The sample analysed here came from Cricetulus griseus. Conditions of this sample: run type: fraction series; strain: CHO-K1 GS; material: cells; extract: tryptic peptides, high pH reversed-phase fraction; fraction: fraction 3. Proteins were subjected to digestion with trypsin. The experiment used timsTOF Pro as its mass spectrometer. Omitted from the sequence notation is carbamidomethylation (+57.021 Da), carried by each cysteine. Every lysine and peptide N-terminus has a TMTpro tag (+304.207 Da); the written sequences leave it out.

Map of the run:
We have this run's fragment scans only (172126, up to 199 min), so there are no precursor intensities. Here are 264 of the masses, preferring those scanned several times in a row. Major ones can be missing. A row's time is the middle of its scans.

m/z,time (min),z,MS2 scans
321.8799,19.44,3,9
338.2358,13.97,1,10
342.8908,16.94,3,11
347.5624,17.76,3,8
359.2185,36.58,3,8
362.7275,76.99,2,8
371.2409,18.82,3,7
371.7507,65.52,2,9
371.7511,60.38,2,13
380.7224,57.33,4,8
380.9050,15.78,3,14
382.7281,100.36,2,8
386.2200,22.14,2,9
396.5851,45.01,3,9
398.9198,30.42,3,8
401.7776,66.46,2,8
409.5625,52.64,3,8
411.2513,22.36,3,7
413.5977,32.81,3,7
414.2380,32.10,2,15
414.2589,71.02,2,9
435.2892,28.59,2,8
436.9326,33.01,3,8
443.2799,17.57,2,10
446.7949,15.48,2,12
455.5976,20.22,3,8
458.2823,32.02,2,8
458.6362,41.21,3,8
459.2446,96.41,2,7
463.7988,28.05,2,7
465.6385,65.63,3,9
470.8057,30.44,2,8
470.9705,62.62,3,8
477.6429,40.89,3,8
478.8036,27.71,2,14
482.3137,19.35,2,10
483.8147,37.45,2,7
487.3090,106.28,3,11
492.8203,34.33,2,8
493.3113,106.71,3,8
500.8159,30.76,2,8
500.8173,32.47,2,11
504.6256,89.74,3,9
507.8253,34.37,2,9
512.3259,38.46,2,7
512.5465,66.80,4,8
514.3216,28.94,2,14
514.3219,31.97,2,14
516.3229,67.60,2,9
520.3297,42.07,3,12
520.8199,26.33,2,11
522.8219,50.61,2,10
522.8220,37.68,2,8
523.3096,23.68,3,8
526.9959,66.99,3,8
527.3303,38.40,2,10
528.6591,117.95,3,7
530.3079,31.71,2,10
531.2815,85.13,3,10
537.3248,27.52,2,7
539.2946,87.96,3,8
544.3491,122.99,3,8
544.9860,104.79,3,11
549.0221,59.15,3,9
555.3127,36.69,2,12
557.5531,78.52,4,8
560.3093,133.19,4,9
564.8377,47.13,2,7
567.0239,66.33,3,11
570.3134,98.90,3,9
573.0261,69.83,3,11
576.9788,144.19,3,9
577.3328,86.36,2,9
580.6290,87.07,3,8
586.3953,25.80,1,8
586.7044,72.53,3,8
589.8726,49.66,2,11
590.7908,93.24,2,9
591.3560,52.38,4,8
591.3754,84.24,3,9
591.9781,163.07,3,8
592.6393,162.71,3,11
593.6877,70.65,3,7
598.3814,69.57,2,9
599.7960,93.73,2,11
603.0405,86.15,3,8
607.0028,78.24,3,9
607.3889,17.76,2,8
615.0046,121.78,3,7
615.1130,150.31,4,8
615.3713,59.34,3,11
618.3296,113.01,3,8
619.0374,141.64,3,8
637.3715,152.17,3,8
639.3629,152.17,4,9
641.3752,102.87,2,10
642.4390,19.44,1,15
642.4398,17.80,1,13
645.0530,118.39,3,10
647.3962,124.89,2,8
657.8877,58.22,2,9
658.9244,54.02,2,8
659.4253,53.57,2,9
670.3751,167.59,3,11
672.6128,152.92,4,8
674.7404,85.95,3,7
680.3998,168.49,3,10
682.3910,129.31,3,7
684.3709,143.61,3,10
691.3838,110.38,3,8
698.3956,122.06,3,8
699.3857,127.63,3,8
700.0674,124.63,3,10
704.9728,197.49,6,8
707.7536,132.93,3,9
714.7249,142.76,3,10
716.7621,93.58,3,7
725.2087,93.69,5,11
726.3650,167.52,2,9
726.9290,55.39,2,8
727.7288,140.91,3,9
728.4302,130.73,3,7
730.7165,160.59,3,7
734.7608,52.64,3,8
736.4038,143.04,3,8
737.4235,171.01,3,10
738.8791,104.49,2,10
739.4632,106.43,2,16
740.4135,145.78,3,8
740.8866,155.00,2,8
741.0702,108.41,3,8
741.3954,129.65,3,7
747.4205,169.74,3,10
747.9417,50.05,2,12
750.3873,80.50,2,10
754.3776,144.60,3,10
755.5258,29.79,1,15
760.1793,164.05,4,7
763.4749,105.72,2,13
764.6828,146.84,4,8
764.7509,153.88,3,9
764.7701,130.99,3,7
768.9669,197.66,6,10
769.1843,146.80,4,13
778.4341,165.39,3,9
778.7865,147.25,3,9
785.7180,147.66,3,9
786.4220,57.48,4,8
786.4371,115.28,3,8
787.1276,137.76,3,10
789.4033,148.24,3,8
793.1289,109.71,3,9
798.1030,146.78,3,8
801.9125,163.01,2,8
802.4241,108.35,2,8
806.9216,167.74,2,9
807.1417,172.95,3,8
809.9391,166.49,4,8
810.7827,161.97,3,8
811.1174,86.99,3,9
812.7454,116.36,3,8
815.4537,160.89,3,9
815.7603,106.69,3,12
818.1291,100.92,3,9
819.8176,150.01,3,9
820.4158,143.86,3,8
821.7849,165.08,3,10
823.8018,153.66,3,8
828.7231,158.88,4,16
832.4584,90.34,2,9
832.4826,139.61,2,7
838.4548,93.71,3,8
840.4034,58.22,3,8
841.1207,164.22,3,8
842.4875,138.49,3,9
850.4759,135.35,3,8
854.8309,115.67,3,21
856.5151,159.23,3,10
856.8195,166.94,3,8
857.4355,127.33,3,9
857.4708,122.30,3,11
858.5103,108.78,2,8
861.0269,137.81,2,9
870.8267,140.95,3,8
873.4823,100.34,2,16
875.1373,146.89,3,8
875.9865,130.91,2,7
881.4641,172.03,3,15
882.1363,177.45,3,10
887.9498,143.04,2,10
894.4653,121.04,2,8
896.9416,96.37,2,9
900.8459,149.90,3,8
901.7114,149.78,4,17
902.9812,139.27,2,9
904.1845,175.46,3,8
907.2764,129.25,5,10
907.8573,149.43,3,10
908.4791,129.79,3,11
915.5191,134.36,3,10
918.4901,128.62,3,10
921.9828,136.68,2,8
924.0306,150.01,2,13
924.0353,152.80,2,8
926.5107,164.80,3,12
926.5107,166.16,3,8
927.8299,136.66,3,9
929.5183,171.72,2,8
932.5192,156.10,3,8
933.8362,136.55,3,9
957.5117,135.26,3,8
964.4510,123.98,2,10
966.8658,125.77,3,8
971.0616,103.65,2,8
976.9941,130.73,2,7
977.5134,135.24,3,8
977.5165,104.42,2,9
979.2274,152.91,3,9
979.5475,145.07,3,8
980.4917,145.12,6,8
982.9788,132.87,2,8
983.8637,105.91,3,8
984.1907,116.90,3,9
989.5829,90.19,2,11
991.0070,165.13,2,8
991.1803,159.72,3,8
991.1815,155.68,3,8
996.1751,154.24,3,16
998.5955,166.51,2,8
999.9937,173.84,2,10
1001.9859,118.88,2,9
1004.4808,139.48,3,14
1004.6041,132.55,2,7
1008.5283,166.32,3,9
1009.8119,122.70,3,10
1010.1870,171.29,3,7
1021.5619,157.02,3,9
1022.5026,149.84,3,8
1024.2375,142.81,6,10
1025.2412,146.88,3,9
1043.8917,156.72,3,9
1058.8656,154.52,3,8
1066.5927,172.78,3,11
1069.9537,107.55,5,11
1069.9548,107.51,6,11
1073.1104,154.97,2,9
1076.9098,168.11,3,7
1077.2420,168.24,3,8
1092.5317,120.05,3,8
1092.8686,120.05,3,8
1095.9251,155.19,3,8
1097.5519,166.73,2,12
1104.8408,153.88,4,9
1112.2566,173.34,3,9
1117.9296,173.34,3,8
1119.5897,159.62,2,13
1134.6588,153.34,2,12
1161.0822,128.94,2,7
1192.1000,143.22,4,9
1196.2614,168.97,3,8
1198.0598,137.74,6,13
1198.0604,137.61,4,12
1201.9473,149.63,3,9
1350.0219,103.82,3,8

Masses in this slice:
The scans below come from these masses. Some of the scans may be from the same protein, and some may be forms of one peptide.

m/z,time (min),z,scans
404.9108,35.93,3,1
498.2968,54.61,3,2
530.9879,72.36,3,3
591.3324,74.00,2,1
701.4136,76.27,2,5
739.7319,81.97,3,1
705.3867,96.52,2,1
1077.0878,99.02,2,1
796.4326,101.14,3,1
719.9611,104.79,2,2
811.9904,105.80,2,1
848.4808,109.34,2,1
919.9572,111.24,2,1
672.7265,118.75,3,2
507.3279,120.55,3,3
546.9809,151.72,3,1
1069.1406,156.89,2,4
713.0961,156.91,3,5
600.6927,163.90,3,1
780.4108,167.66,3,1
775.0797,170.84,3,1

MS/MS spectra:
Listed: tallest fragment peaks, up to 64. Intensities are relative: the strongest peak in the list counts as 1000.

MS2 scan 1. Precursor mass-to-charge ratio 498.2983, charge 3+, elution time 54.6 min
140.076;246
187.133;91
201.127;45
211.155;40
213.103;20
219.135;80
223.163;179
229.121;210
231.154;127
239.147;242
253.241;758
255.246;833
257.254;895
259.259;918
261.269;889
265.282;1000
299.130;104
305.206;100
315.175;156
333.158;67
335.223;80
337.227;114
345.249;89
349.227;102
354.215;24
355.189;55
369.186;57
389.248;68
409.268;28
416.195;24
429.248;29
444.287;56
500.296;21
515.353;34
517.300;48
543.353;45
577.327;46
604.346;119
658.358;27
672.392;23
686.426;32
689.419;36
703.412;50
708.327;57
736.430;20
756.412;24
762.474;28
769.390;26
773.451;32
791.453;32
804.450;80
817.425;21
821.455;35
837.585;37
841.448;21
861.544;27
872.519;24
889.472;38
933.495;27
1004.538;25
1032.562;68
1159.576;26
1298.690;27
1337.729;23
Interpreted peaks: 389.248 = y_3 +TLR | 517.300 = y_4 +Q | 604.346 = y_5 +S | 703.412 = y_6 +V | 804.450 = y_7 +T | 933.495 = y_8 +E | 1032.562 = y_9 +V | 689.419 = b_3 +RVE | 543.353 = b_2-NH3 | 672.392 = b_3-NH3 | 773.451 = b_4-NH3 | 872.519 = b_5-NH3
Interpretation: RVETVSQTLR - highly likely, 90%
From: Rho GTPase-activating protein 18 (LOC103158731, A0A8C2LG22)

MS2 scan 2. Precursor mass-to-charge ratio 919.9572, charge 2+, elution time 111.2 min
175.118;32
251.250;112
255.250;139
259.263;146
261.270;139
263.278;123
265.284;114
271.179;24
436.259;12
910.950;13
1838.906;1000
Interpreted peaks: 175.118 = y_1 +R | 436.259 = b_1 +M | 271.179 = y_2-NH3 | 910.950 = prec-H2O 2+ | 1838.906 = prec
Interpretation: MTFSEYPYNNLR - about even, 60%
From: Cyclin-dependent kinase 11B (LOC118237656, A0A9J7F985), if the peptide is right

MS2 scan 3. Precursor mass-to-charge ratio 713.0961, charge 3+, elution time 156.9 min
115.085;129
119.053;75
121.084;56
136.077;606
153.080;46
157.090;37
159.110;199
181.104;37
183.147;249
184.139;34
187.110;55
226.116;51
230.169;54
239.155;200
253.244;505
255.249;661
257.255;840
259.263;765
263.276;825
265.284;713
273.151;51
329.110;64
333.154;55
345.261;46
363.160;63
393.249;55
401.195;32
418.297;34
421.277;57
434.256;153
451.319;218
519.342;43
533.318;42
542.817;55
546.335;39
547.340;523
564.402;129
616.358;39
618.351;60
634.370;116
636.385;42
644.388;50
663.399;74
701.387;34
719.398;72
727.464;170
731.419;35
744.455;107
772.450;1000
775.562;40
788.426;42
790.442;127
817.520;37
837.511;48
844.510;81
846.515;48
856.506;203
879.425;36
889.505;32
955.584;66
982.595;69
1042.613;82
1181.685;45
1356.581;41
Interpreted peaks: 451.319 = y_1 +K | 564.402 = y_2 +L | 727.464 = y_3 +Y | 856.506 = y_4 +E | 955.584 = y_5 +V | 1042.613 = y_6 +S | 434.256 = b_1 +E | 547.340 = b_2 +L | 644.388 = b_3 +P | 772.450 = b_4 +Q | 982.595 = b_6 +PL | 519.342 = a_2 | 744.455 = a_4 | 136.077 = immonium Y
Interpretation: ELPQPLLSVEYLK - almost certain, 99%
From: Rho GTPase-activating protein 18 (LOC103158731, A0A8C2LG22)

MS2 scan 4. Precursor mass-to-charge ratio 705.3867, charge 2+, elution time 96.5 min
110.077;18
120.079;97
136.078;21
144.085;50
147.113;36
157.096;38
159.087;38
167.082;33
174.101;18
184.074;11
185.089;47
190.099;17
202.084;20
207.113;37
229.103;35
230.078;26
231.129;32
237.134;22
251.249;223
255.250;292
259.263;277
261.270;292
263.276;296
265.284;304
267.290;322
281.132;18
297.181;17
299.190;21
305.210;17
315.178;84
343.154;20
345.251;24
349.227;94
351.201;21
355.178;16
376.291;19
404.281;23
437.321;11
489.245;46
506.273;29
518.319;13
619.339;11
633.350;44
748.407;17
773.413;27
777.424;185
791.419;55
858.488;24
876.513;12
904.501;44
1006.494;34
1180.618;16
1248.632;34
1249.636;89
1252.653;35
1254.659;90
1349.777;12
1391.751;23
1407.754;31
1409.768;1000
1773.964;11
Interpreted peaks: 506.273 = y_4 | 777.424 = y_7 +ASL | 1006.494 = y_9 +ND | 404.281 = b_1 +V | 518.319 = b_2 +N | 633.350 = b_3 +D | 791.419 = b_5 +AS | 904.501 = b_6 +L | 489.245 = y_4-NH3 | 773.413 = b_5-H2O | 376.291 = a_1 | 876.513 = a_6 | 1409.768 = prec | 120.079 = immonium F
Interpretation: VNDASLPSFR - highly likely, 90%
From: Rho GTPase-activating protein 18 (LOC103158731, A0A8C2LG22)

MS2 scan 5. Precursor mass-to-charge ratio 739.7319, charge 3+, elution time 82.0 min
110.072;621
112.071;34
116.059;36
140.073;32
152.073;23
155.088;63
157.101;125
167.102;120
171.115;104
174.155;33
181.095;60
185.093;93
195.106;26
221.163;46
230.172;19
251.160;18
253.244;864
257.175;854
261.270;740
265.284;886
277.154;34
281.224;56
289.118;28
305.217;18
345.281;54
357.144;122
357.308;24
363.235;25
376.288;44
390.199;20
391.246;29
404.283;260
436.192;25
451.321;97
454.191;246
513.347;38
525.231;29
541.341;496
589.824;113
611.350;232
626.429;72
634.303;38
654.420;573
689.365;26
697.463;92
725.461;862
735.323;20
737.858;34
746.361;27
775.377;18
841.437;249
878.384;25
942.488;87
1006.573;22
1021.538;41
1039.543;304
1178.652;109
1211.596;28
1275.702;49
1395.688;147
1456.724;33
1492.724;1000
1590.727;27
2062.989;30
Interpreted peaks: 451.321 = y_1 +K | 611.350 = y_2 +C | 841.437 = y_4 +TE | 942.488 = y_5 +T | 1039.543 = y_6 +P | 1211.596 = y_8 +GD | 1395.688 = y_10 +PS | 1492.724 = y_11 +P | 404.283 = b_1 +V | 541.341 = b_2 +H | 654.420 = b_3 +L | 725.461 = b_4 +A | 363.235 = b_4 2+ | 1178.652 = b_9 | 589.824 = b_9 2+ | 1275.702 = b_10 +P | 1021.538 = y_6-H2O | 737.858 = y_11-H2O 2+ | 376.288 = a_1 | 513.347 = a_2 | 626.429 = a_3 | 697.463 = a_4 | 185.093 = int. PS | 454.191 = int. PPSGD | 110.072 = immonium H | 305.217 = tag ion
Interpretation: VHLAPPSGDPTTECK - almost certain, 99%
From: 14 kDa phosphohistidine phosphatase (Phpt1, G3IHB0)

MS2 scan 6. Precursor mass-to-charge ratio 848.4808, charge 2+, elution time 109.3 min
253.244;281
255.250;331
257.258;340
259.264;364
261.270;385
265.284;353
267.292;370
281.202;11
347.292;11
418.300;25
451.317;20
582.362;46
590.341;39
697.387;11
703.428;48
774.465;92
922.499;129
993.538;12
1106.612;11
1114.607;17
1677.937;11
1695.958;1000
Interpreted peaks: 451.317 = y_1 +K | 582.362 = y_2 +M | 697.387 = y_3 +D | 922.499 = y_5 +PQ | 993.538 = y_6 +A | 1106.612 = y_7 +L | 418.300 = b_1 +I | 590.341 = b_3 +GD | 703.428 = b_4 +L | 774.465 = b_5 +A | 1114.607 = b_8 +PQD | 1695.958 = prec
Interpretation: IGDLAPQDMK - highly likely, 90%
From: Rho GTPase-activating protein 18 (LOC103158731, A0A8C2LG22)

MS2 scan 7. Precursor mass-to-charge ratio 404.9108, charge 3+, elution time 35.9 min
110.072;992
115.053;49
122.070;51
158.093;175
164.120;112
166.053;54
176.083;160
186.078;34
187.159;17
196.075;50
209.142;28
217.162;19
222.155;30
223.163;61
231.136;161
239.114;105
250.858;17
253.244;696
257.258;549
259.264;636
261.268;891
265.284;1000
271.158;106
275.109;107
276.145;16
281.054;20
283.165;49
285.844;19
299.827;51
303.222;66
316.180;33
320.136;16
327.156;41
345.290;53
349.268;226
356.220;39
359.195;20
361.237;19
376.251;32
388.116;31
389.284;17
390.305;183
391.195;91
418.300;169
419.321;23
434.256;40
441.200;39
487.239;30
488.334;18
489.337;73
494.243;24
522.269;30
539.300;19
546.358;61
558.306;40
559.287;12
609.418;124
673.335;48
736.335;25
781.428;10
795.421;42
Interpreted peaks: no ion series assigned
Interpretation: unidentified

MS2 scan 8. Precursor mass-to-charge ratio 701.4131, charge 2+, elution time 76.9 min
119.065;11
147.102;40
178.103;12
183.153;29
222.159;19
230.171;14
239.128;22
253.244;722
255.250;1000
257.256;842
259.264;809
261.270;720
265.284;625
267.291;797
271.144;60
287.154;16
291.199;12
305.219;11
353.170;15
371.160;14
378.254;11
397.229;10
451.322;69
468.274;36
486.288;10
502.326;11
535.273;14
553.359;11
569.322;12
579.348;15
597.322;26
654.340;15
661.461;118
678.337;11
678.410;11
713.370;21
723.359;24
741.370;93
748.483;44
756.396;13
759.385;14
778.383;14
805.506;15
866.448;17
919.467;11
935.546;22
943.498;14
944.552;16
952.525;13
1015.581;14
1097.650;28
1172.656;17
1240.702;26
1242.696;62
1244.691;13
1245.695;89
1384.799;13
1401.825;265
Interpreted peaks: 451.322 = y_1 +K | 661.461 = y_3 +PL | 748.483 = y_4 +S | 805.506 = y_5 +G | 597.322 = b_2 +EY | 654.340 = b_3 +G | 741.370 = b_4 +S | 723.359 = b_4-H2O | 569.322 = a_2 | 1401.825 = prec
Interpretation: EYGSPLK - highly likely, 90%
From: Cyclin-dependent kinase 11B (LOC118237656, A0A9J7F985)

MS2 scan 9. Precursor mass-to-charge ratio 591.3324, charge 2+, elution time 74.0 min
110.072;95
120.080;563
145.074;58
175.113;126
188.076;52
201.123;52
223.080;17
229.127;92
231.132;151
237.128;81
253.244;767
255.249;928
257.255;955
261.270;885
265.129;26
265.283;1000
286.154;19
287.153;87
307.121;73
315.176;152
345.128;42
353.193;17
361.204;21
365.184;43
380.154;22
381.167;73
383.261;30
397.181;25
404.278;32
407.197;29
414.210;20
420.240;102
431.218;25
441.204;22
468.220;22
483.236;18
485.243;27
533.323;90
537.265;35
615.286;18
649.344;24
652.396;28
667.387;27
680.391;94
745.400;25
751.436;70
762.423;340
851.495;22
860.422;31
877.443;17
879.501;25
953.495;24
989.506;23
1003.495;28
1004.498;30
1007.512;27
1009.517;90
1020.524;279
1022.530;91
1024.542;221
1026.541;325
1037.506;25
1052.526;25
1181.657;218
Interpreted peaks: 649.344 = y_5 | 762.423 = y_6 +I | 420.240 = b_1 +D | 533.323 = b_2 +I | 680.391 = b_3 +F | 751.436 = b_4 +A | 414.210 = y_3-NH3 | 485.243 = y_4-NH3 | 745.400 = y_6-NH3 | 652.396 = a_3 | 1181.657 = prec | 120.080 = immonium F
Interpretation: DIFAQQR - almost certain, 98%
From: Rho GTPase-activating protein 18 (LOC103158731, A0A8C2LG22)

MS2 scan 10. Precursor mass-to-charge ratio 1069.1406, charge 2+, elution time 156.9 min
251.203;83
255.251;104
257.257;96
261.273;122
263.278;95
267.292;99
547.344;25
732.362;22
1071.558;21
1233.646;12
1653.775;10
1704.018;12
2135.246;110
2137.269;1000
Interpreted peaks: 1704.018 = y_12 | 547.344 = b_2 +EL | 2137.269 = prec
Interpretation: ELPQPLLSVEYLK - about even, 60%
From: Rho GTPase-activating protein 18 (LOC103158731, A0A8C2LG22), if the peptide is right

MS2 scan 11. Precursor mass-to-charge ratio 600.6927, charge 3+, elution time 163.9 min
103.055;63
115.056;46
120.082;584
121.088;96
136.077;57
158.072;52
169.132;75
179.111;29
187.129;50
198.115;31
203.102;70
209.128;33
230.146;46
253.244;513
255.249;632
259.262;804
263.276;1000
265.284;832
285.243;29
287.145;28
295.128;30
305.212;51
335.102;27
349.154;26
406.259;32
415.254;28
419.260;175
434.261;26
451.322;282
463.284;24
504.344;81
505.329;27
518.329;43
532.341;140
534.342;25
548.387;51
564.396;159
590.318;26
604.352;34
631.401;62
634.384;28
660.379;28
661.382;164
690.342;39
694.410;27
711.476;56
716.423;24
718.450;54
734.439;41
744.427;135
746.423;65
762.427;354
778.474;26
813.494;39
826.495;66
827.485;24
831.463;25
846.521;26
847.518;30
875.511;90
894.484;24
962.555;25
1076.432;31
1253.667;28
Interpreted peaks: 451.322 = y_1 +K | 564.396 = y_2 +I | 711.476 = y_3 +F | 826.495 = y_4 +D | 463.284 = y_5 2+ +V | 419.260 = b_1 +N | 532.341 = b_2 +L | 661.382 = b_3 +E | 762.427 = b_4 +T | 875.511 = b_5 +I | 744.427 = b_4-H2O | 504.344 = a_2 | 734.439 = a_4 | 847.518 = a_5 | 120.082 = immonium F | 305.212 = tag ion
Interpretation: NLETIVDFIK - almost certain, 99%
From: TBC1 domain family member 1 (LOC100755731, A0A8C2LNG2)

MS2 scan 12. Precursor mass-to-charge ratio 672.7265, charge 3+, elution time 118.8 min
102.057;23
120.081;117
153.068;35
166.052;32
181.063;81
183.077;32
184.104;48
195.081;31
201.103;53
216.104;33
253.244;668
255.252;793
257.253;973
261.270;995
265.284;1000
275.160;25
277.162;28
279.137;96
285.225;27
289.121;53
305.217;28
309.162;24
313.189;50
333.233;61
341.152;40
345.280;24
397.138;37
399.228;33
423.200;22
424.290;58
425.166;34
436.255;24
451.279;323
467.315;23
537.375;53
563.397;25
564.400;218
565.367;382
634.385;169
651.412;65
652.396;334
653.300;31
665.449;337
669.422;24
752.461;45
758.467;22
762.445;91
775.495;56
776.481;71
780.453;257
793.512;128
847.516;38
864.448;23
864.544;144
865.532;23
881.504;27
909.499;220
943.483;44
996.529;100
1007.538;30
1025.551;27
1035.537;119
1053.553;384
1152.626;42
Interpreted peaks: 564.400 = y_2 +LK | 665.449 = y_3 +T | 333.233 = y_3 2+ | 793.512 = y_4 +Q | 864.544 = y_5 +A | 565.367 = b_2 +FL | 652.396 = b_3 +S | 780.453 = b_4 +Q | 909.499 = b_5 +E | 996.529 = b_6 +S | 1053.553 = b_7 +G | 1152.626 = b_8 +V | 775.495 = y_4-H2O | 776.481 = y_4-NH3 | 847.516 = y_5-NH3 | 634.385 = b_3-H2O | 762.445 = b_4-H2O | 1035.537 = b_7-H2O | 424.290 = a_1 | 537.375 = a_2 | 752.461 = a_4 | 881.504 = a_5 | 1025.551 = a_7 | 120.081 = immonium F
Interpretation: FLSQESGVAQTLK - almost certain, 99%
From: Rho GTPase-activating protein 18 (LOC103158731, A0A8C2LG22)

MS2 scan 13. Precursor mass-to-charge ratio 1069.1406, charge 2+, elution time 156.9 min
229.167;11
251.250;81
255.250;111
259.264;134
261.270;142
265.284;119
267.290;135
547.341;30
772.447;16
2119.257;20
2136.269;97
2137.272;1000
Interpreted peaks: 547.341 = b_2 +EL | 772.447 = b_4 +PQ | 2137.272 = prec
Interpretation: ELPQPLLSVEYLK - about even, 60%
From: Rho GTPase-activating protein 18 (LOC103158731, A0A8C2LG22), if the peptide is right

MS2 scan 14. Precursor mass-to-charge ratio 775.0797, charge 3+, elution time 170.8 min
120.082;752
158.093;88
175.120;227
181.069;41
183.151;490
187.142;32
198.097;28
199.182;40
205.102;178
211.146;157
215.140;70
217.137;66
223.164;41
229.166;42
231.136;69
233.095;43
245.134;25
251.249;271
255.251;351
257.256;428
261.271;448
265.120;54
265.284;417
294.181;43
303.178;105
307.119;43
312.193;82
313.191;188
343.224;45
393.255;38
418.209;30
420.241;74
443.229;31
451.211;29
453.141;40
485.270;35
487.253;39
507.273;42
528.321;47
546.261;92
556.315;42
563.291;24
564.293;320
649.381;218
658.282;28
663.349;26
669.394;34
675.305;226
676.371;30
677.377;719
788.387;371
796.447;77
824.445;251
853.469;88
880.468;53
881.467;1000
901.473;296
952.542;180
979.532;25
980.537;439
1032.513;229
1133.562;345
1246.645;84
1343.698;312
Interpreted peaks: 175.120 = y_1 +R | 303.178 = y_2 +Q | 546.261 = y_4 +QD | 675.305 = y_5 +E | 788.387 = y_6 +L | 901.473 = y_7 +L | 1032.513 = y_8 +M | 1133.562 = y_9 +T | 1246.645 = y_10 +L | 1343.698 = y_11 +P | 880.468 = y_15 2+ | 420.241 = b_1 +D | 507.273 = b_2 +S | 564.293 = b_3 +G | 677.377 = b_4 +L | 824.445 = b_5 +F | 881.467 = b_6 +G | 980.537 = b_7 +V | 158.093 = y_1-NH3 | 265.120 = y_4-NH3 2+ | 658.282 = y_5-NH3 | 663.349 = y_11-H2O 2+ | 649.381 = a_4 | 796.447 = a_5 | 853.469 = a_6 | 952.542 = a_7 | 183.151 = int. PL-CO | 187.142 = int. LT-CO | 205.102 = int. TM-CO | 211.146 = int. PL | 215.140 = int. LT | 217.137 = int. ML-CO | 233.095 = int. TM | 245.134 = int. ML | 294.181 = int. PLT-H2O | 312.193 = int. PLT | 443.229 = int. PLTM | 556.315 = int. PLTML | 120.082 = immonium F
Interpretation: DSGLFGVPLTMLLEQDQR - almost certain, 99%
From: Rho GTPase-activating protein 18 (LOC103158731, A0A8C2LG22)

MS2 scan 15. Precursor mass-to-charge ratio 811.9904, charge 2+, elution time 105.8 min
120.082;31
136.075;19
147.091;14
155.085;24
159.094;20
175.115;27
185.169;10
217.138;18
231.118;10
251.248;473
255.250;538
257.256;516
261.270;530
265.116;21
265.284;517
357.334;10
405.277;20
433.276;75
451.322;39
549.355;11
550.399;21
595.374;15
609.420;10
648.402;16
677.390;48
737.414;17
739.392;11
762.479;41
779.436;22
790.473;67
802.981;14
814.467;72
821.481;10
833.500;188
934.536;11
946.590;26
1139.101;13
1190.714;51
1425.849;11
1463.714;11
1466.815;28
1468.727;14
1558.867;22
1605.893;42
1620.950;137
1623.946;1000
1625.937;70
Interpreted peaks: 451.322 = y_1 +K | 550.399 = y_2 +V | 833.500 = y_5 +PGE | 946.590 = y_6 +L | 1190.714 = y_8 +PF | 433.276 = b_1 +Q | 677.390 = b_3 +PF | 790.473 = b_4 +L | 405.277 = a_1 | 802.981 = prec-H2O 2+ | 120.082 = immonium F
Interpretation: QPFLPGEVK - highly likely, 90%
From: Cyclin-dependent kinase 11B (LOC118237656, A0A9J7F985)

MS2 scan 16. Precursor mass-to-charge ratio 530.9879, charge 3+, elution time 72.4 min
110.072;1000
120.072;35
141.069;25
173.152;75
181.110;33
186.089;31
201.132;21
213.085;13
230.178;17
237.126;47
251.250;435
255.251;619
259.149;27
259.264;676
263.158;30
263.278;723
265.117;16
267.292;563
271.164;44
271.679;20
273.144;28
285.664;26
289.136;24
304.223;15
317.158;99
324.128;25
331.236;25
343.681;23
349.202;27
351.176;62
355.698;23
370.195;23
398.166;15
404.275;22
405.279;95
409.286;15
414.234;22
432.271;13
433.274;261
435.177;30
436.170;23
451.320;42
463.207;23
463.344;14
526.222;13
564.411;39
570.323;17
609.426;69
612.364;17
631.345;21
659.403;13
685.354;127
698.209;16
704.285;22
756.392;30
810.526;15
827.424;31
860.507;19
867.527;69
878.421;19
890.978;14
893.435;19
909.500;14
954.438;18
Interpreted peaks: 451.320 = y_1 +K | 564.411 = y_2 +L | 433.274 = b_1 +Q | 570.323 = b_2 +H | 285.664 = b_2 2+ | 685.354 = b_3 +D | 756.392 = b_4 +A | 827.424 = b_5 +A | 370.195 = b_4-NH3 2+ | 405.279 = a_1 | 324.128 = int. HDA | 110.072 = immonium H
Interpretation: QHDAASLLK - almost certain, 99%
From: Rho GTPase-activating protein 18 (LOC103158731, A0A8C2LG22)

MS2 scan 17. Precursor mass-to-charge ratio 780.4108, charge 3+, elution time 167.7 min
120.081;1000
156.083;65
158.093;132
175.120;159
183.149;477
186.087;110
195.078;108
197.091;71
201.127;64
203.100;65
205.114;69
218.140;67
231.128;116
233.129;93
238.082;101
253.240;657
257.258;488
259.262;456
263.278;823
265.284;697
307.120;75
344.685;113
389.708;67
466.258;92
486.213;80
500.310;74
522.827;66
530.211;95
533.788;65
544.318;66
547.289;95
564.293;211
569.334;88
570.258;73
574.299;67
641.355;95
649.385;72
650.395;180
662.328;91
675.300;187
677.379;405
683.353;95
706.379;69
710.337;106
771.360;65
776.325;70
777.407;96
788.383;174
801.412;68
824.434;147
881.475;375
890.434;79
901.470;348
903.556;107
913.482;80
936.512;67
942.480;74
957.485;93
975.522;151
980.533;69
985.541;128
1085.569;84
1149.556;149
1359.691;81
Compared with scan 14, the neutral mass is about 15.99 Da heavier. Recurring here: scan 14's b_4, b_5, b_6, b_7, y_1, y_5, y_6 and y_7. Moved by the same mass: scan 14's y_9 to 1149.556, y_11 to 1359.691.
Interpreted peaks: 175.120 = y_1 +R | 675.300 = y_5 | 788.383 = y_6 +L | 901.470 = y_7 +L | 1149.556 = y_9 +TM[+15.9949] | 1359.691 = y_11 +PL | 564.293 = b_3 +DSG | 677.379 = b_4 +L | 824.434 = b_5 +F | 881.475 = b_6 +G | 980.533 = b_7 +V | 158.093 = y_1-NH3 | 771.360 = y_6-NH3 | 649.385 = a_4 | 120.081 = immonium F
Interpretation: DSGLFGVPLTM[+15.9949]LLEQDQR - almost certain, 99%
From: Rho GTPase-activating protein 18 (LOC103158731, A0A8C2LG22)

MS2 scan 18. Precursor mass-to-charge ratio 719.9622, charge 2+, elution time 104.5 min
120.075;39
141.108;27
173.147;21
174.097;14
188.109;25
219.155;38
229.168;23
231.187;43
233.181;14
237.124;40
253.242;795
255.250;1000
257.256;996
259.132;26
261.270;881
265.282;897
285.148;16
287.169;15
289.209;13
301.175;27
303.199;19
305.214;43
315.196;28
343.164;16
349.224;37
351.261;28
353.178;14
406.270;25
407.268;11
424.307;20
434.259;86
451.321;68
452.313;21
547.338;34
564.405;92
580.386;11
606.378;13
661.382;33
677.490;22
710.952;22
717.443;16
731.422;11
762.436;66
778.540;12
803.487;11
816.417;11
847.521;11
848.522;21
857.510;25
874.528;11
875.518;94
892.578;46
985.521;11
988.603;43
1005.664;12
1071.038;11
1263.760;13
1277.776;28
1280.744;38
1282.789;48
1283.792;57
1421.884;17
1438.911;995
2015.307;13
Interpreted peaks: 451.321 = y_1 +K | 564.405 = y_2 +L | 677.490 = y_3 +I | 778.540 = y_4 +T | 892.578 = y_5 +N | 1005.664 = y_6 +I | 434.259 = b_1 +E | 547.338 = b_2 +I | 661.382 = b_3 +N | 762.436 = b_4 +T | 875.518 = b_5 +I | 988.603 = b_6 +L | 857.510 = b_5-H2O | 847.521 = a_5 | 710.952 = prec-H2O 2+ | 1438.911 = prec | 305.214 = tag ion
Interpretation: EINTILK - highly likely, 90%
From: Cyclin-dependent kinase 11B (LOC118237656, A0A9J7F985)

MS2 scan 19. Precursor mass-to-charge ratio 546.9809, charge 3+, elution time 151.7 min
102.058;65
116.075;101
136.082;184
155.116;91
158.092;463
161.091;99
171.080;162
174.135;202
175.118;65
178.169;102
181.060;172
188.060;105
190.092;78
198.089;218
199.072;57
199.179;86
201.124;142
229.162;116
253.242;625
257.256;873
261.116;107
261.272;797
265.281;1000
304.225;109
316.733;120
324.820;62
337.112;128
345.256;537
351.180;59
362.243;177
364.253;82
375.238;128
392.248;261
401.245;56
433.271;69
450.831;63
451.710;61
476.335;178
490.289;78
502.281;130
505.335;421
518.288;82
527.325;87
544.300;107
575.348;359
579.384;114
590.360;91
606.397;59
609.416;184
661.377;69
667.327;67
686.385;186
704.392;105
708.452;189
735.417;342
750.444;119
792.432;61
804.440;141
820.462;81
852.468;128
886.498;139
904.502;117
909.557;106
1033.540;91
Interpreted peaks: 175.118 = y_1 +R | 375.238 = y_3 +LS | 575.348 = y_5 +SI | 704.392 = y_6 +E | 904.502 = y_8 +SL | 1033.540 = y_9 +E | 392.248 = b_1 +S | 505.335 = b_2 +L | 735.417 = b_4 +TE | 158.092 = y_1-NH3 | 686.385 = y_6-H2O | 886.498 = y_8-H2O | 804.440 = b_5-H2O | 364.253 = a_1
Interpretation: SLTESLESILSR - almost certain, 99%
From: TBC1 domain family member 1 (LOC100755731, A0A8C2LNG2)

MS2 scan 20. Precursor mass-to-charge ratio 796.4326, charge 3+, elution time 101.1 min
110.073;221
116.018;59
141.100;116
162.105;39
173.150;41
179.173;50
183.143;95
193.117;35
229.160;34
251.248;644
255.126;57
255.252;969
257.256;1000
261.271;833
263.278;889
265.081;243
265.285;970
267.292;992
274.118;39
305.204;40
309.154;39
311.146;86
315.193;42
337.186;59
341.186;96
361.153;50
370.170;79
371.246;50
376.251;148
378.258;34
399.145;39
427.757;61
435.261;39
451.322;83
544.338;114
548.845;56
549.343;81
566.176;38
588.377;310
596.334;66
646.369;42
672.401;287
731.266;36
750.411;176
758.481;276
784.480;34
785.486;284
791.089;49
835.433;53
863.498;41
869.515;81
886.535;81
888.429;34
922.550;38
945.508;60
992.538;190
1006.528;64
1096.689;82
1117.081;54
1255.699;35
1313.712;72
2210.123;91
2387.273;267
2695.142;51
Interpreted peaks: 451.322 = y_1 +K | 588.377 = y_2 +H | 758.481 = y_4 +GL | 886.535 = y_5 +Q | 1096.689 = y_7 +PL | 548.845 = y_7 2+ | 1313.712 = y_9 +GC | 1006.528 = y_15 2+ | 376.251 = b_1 +A | 544.338 = b_3 +PA | 672.401 = b_4 +Q | 785.486 = b_5 +L | 945.508 = b_6 +C | 869.515 = y_5-NH3 | 435.261 = y_5-NH3 2+ | 2387.273 = prec | 110.073 = immonium H
Interpretation: APAQLCEGCPLQGLHK - almost certain, 99%
From: TBC1 domain family member 1 (LOC100755731, A0A8C2LNG2)

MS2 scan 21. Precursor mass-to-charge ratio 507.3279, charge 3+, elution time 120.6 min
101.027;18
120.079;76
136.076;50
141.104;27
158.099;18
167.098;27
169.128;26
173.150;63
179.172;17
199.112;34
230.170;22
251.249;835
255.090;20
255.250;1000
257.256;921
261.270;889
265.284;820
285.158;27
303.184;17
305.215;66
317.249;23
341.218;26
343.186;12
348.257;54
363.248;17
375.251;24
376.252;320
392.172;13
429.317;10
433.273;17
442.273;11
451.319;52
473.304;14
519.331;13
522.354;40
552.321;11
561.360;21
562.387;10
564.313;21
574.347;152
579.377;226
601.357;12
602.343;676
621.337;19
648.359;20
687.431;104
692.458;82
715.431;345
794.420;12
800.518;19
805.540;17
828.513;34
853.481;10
Interpreted peaks: 451.319 = y_1 +K | 522.354 = y_2 +A | 579.377 = y_3 +G | 692.458 = y_4 +L | 805.540 = y_5 +L | 376.252 = b_1 +A | 473.304 = b_2 +P | 602.343 = b_3 +E | 715.431 = b_4 +L | 828.513 = b_5 +L | 348.257 = a_1 | 574.347 = a_3 | 687.431 = a_4 | 800.518 = a_5 | 305.215 = tag ion
Interpretation: APELLLGAK - almost certain, 99%
From: Cyclin-dependent kinase 11B (LOC118237656, A0A9J7F985)

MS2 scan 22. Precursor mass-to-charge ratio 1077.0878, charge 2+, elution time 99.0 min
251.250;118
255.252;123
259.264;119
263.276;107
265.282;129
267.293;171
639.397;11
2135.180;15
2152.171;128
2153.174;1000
Interpreted peaks: 639.397 = y_3 +STK | 2153.174 = prec
Interpretation: YGQYTIIQENSTK - about even, 60%
From: Rho GTPase-activating protein 18 (LOC103158731, A0A8C2LG22), if the peptide is right

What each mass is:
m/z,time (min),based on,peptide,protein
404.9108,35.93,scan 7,unassigned,-
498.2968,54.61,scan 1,RVETVSQTLR,Rho GTPase-activating protein 18 (A0A8C2LG22)
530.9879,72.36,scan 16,QHDAASLLK,Rho GTPase-activating protein 18 (A0A8C2LG22)
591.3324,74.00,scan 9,DIFAQQR,Rho GTPase-activating protein 18 (A0A8C2LG22)
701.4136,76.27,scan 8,EYGSPLK,Cyclin-dependent kinase 11B (A0A9J7F985)
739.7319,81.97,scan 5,VHLAPPSGDPTTECK,Phpt1
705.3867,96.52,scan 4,VNDASLPSFR,Rho GTPase-activating protein 18 (A0A8C2LG22)
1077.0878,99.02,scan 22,YGQYTIIQENSTK (uncertain),"Rho GTPase-activating protein 18 (A0A8C2LG22), if the peptide is right"
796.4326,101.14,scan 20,APAQLCEGCPLQGLHK,TBC1 domain family member 1 (A0A8C2LNG2)
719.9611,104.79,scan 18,EINTILK,Cyclin-dependent kinase 11B (A0A9J7F985)
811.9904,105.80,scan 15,QPFLPGEVK,Cyclin-dependent kinase 11B (A0A9J7F985)
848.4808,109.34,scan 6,IGDLAPQDMK,Rho GTPase-activating protein 18 (A0A8C2LG22)
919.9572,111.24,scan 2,MTFSEYPYNNLR (uncertain),"Cyclin-dependent kinase 11B (A0A9J7F985), if the peptide is right"
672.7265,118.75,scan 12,FLSQESGVAQTLK,Rho GTPase-activating protein 18 (A0A8C2LG22)
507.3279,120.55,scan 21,APELLLGAK,Cyclin-dependent kinase 11B (A0A9J7F985)
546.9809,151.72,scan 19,SLTESLESILSR,TBC1 domain family member 1 (A0A8C2LNG2)
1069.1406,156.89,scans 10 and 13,ELPQPLLSVEYLK (uncertain),"Rho GTPase-activating protein 18 (A0A8C2LG22), if the peptide is right"
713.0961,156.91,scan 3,ELPQPLLSVEYLK,Rho GTPase-activating protein 18 (A0A8C2LG22)
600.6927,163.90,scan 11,NLETIVDFIK,TBC1 domain family member 1 (A0A8C2LNG2)
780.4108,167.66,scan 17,DSGLFGVPLTM[+15.9949]LLEQDQR,Rho GTPase-activating protein 18 (A0A8C2LG22)
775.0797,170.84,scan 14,DSGLFGVPLTMLLEQDQR,Rho GTPase-activating protein 18 (A0A8C2LG22)

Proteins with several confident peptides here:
- Scans 1, 3, 4, 6, 9, 12, 14, 16 and 17: 8 peptides of Rho GTPase-activating protein 18 (LOC103158731, A0A8C2LG22). These scans cover residues 150-159, 172-178, 259-268, 279-288, 321-338, 399-407, 412-424 and 611-623 of its 666 residues. Scans 10, 13 and 22 may belong here too.
- Scans 8, 15, 18 and 21: 4 peptides of Cyclin-dependent kinase 11B (LOC118237656, A0A9J7F985). These scans cover residues 475-481, 522-530, 576-582 and 595-603 of its 785 residues. Scan 2 may belong here too.
- Scans 11, 19 and 20: 3 peptides of TBC1 domain family member 1 (LOC100755731, A0A8C2LNG2). These scans cover residues 373-388, 494-505 and 1102-1111 of its 1252 residues.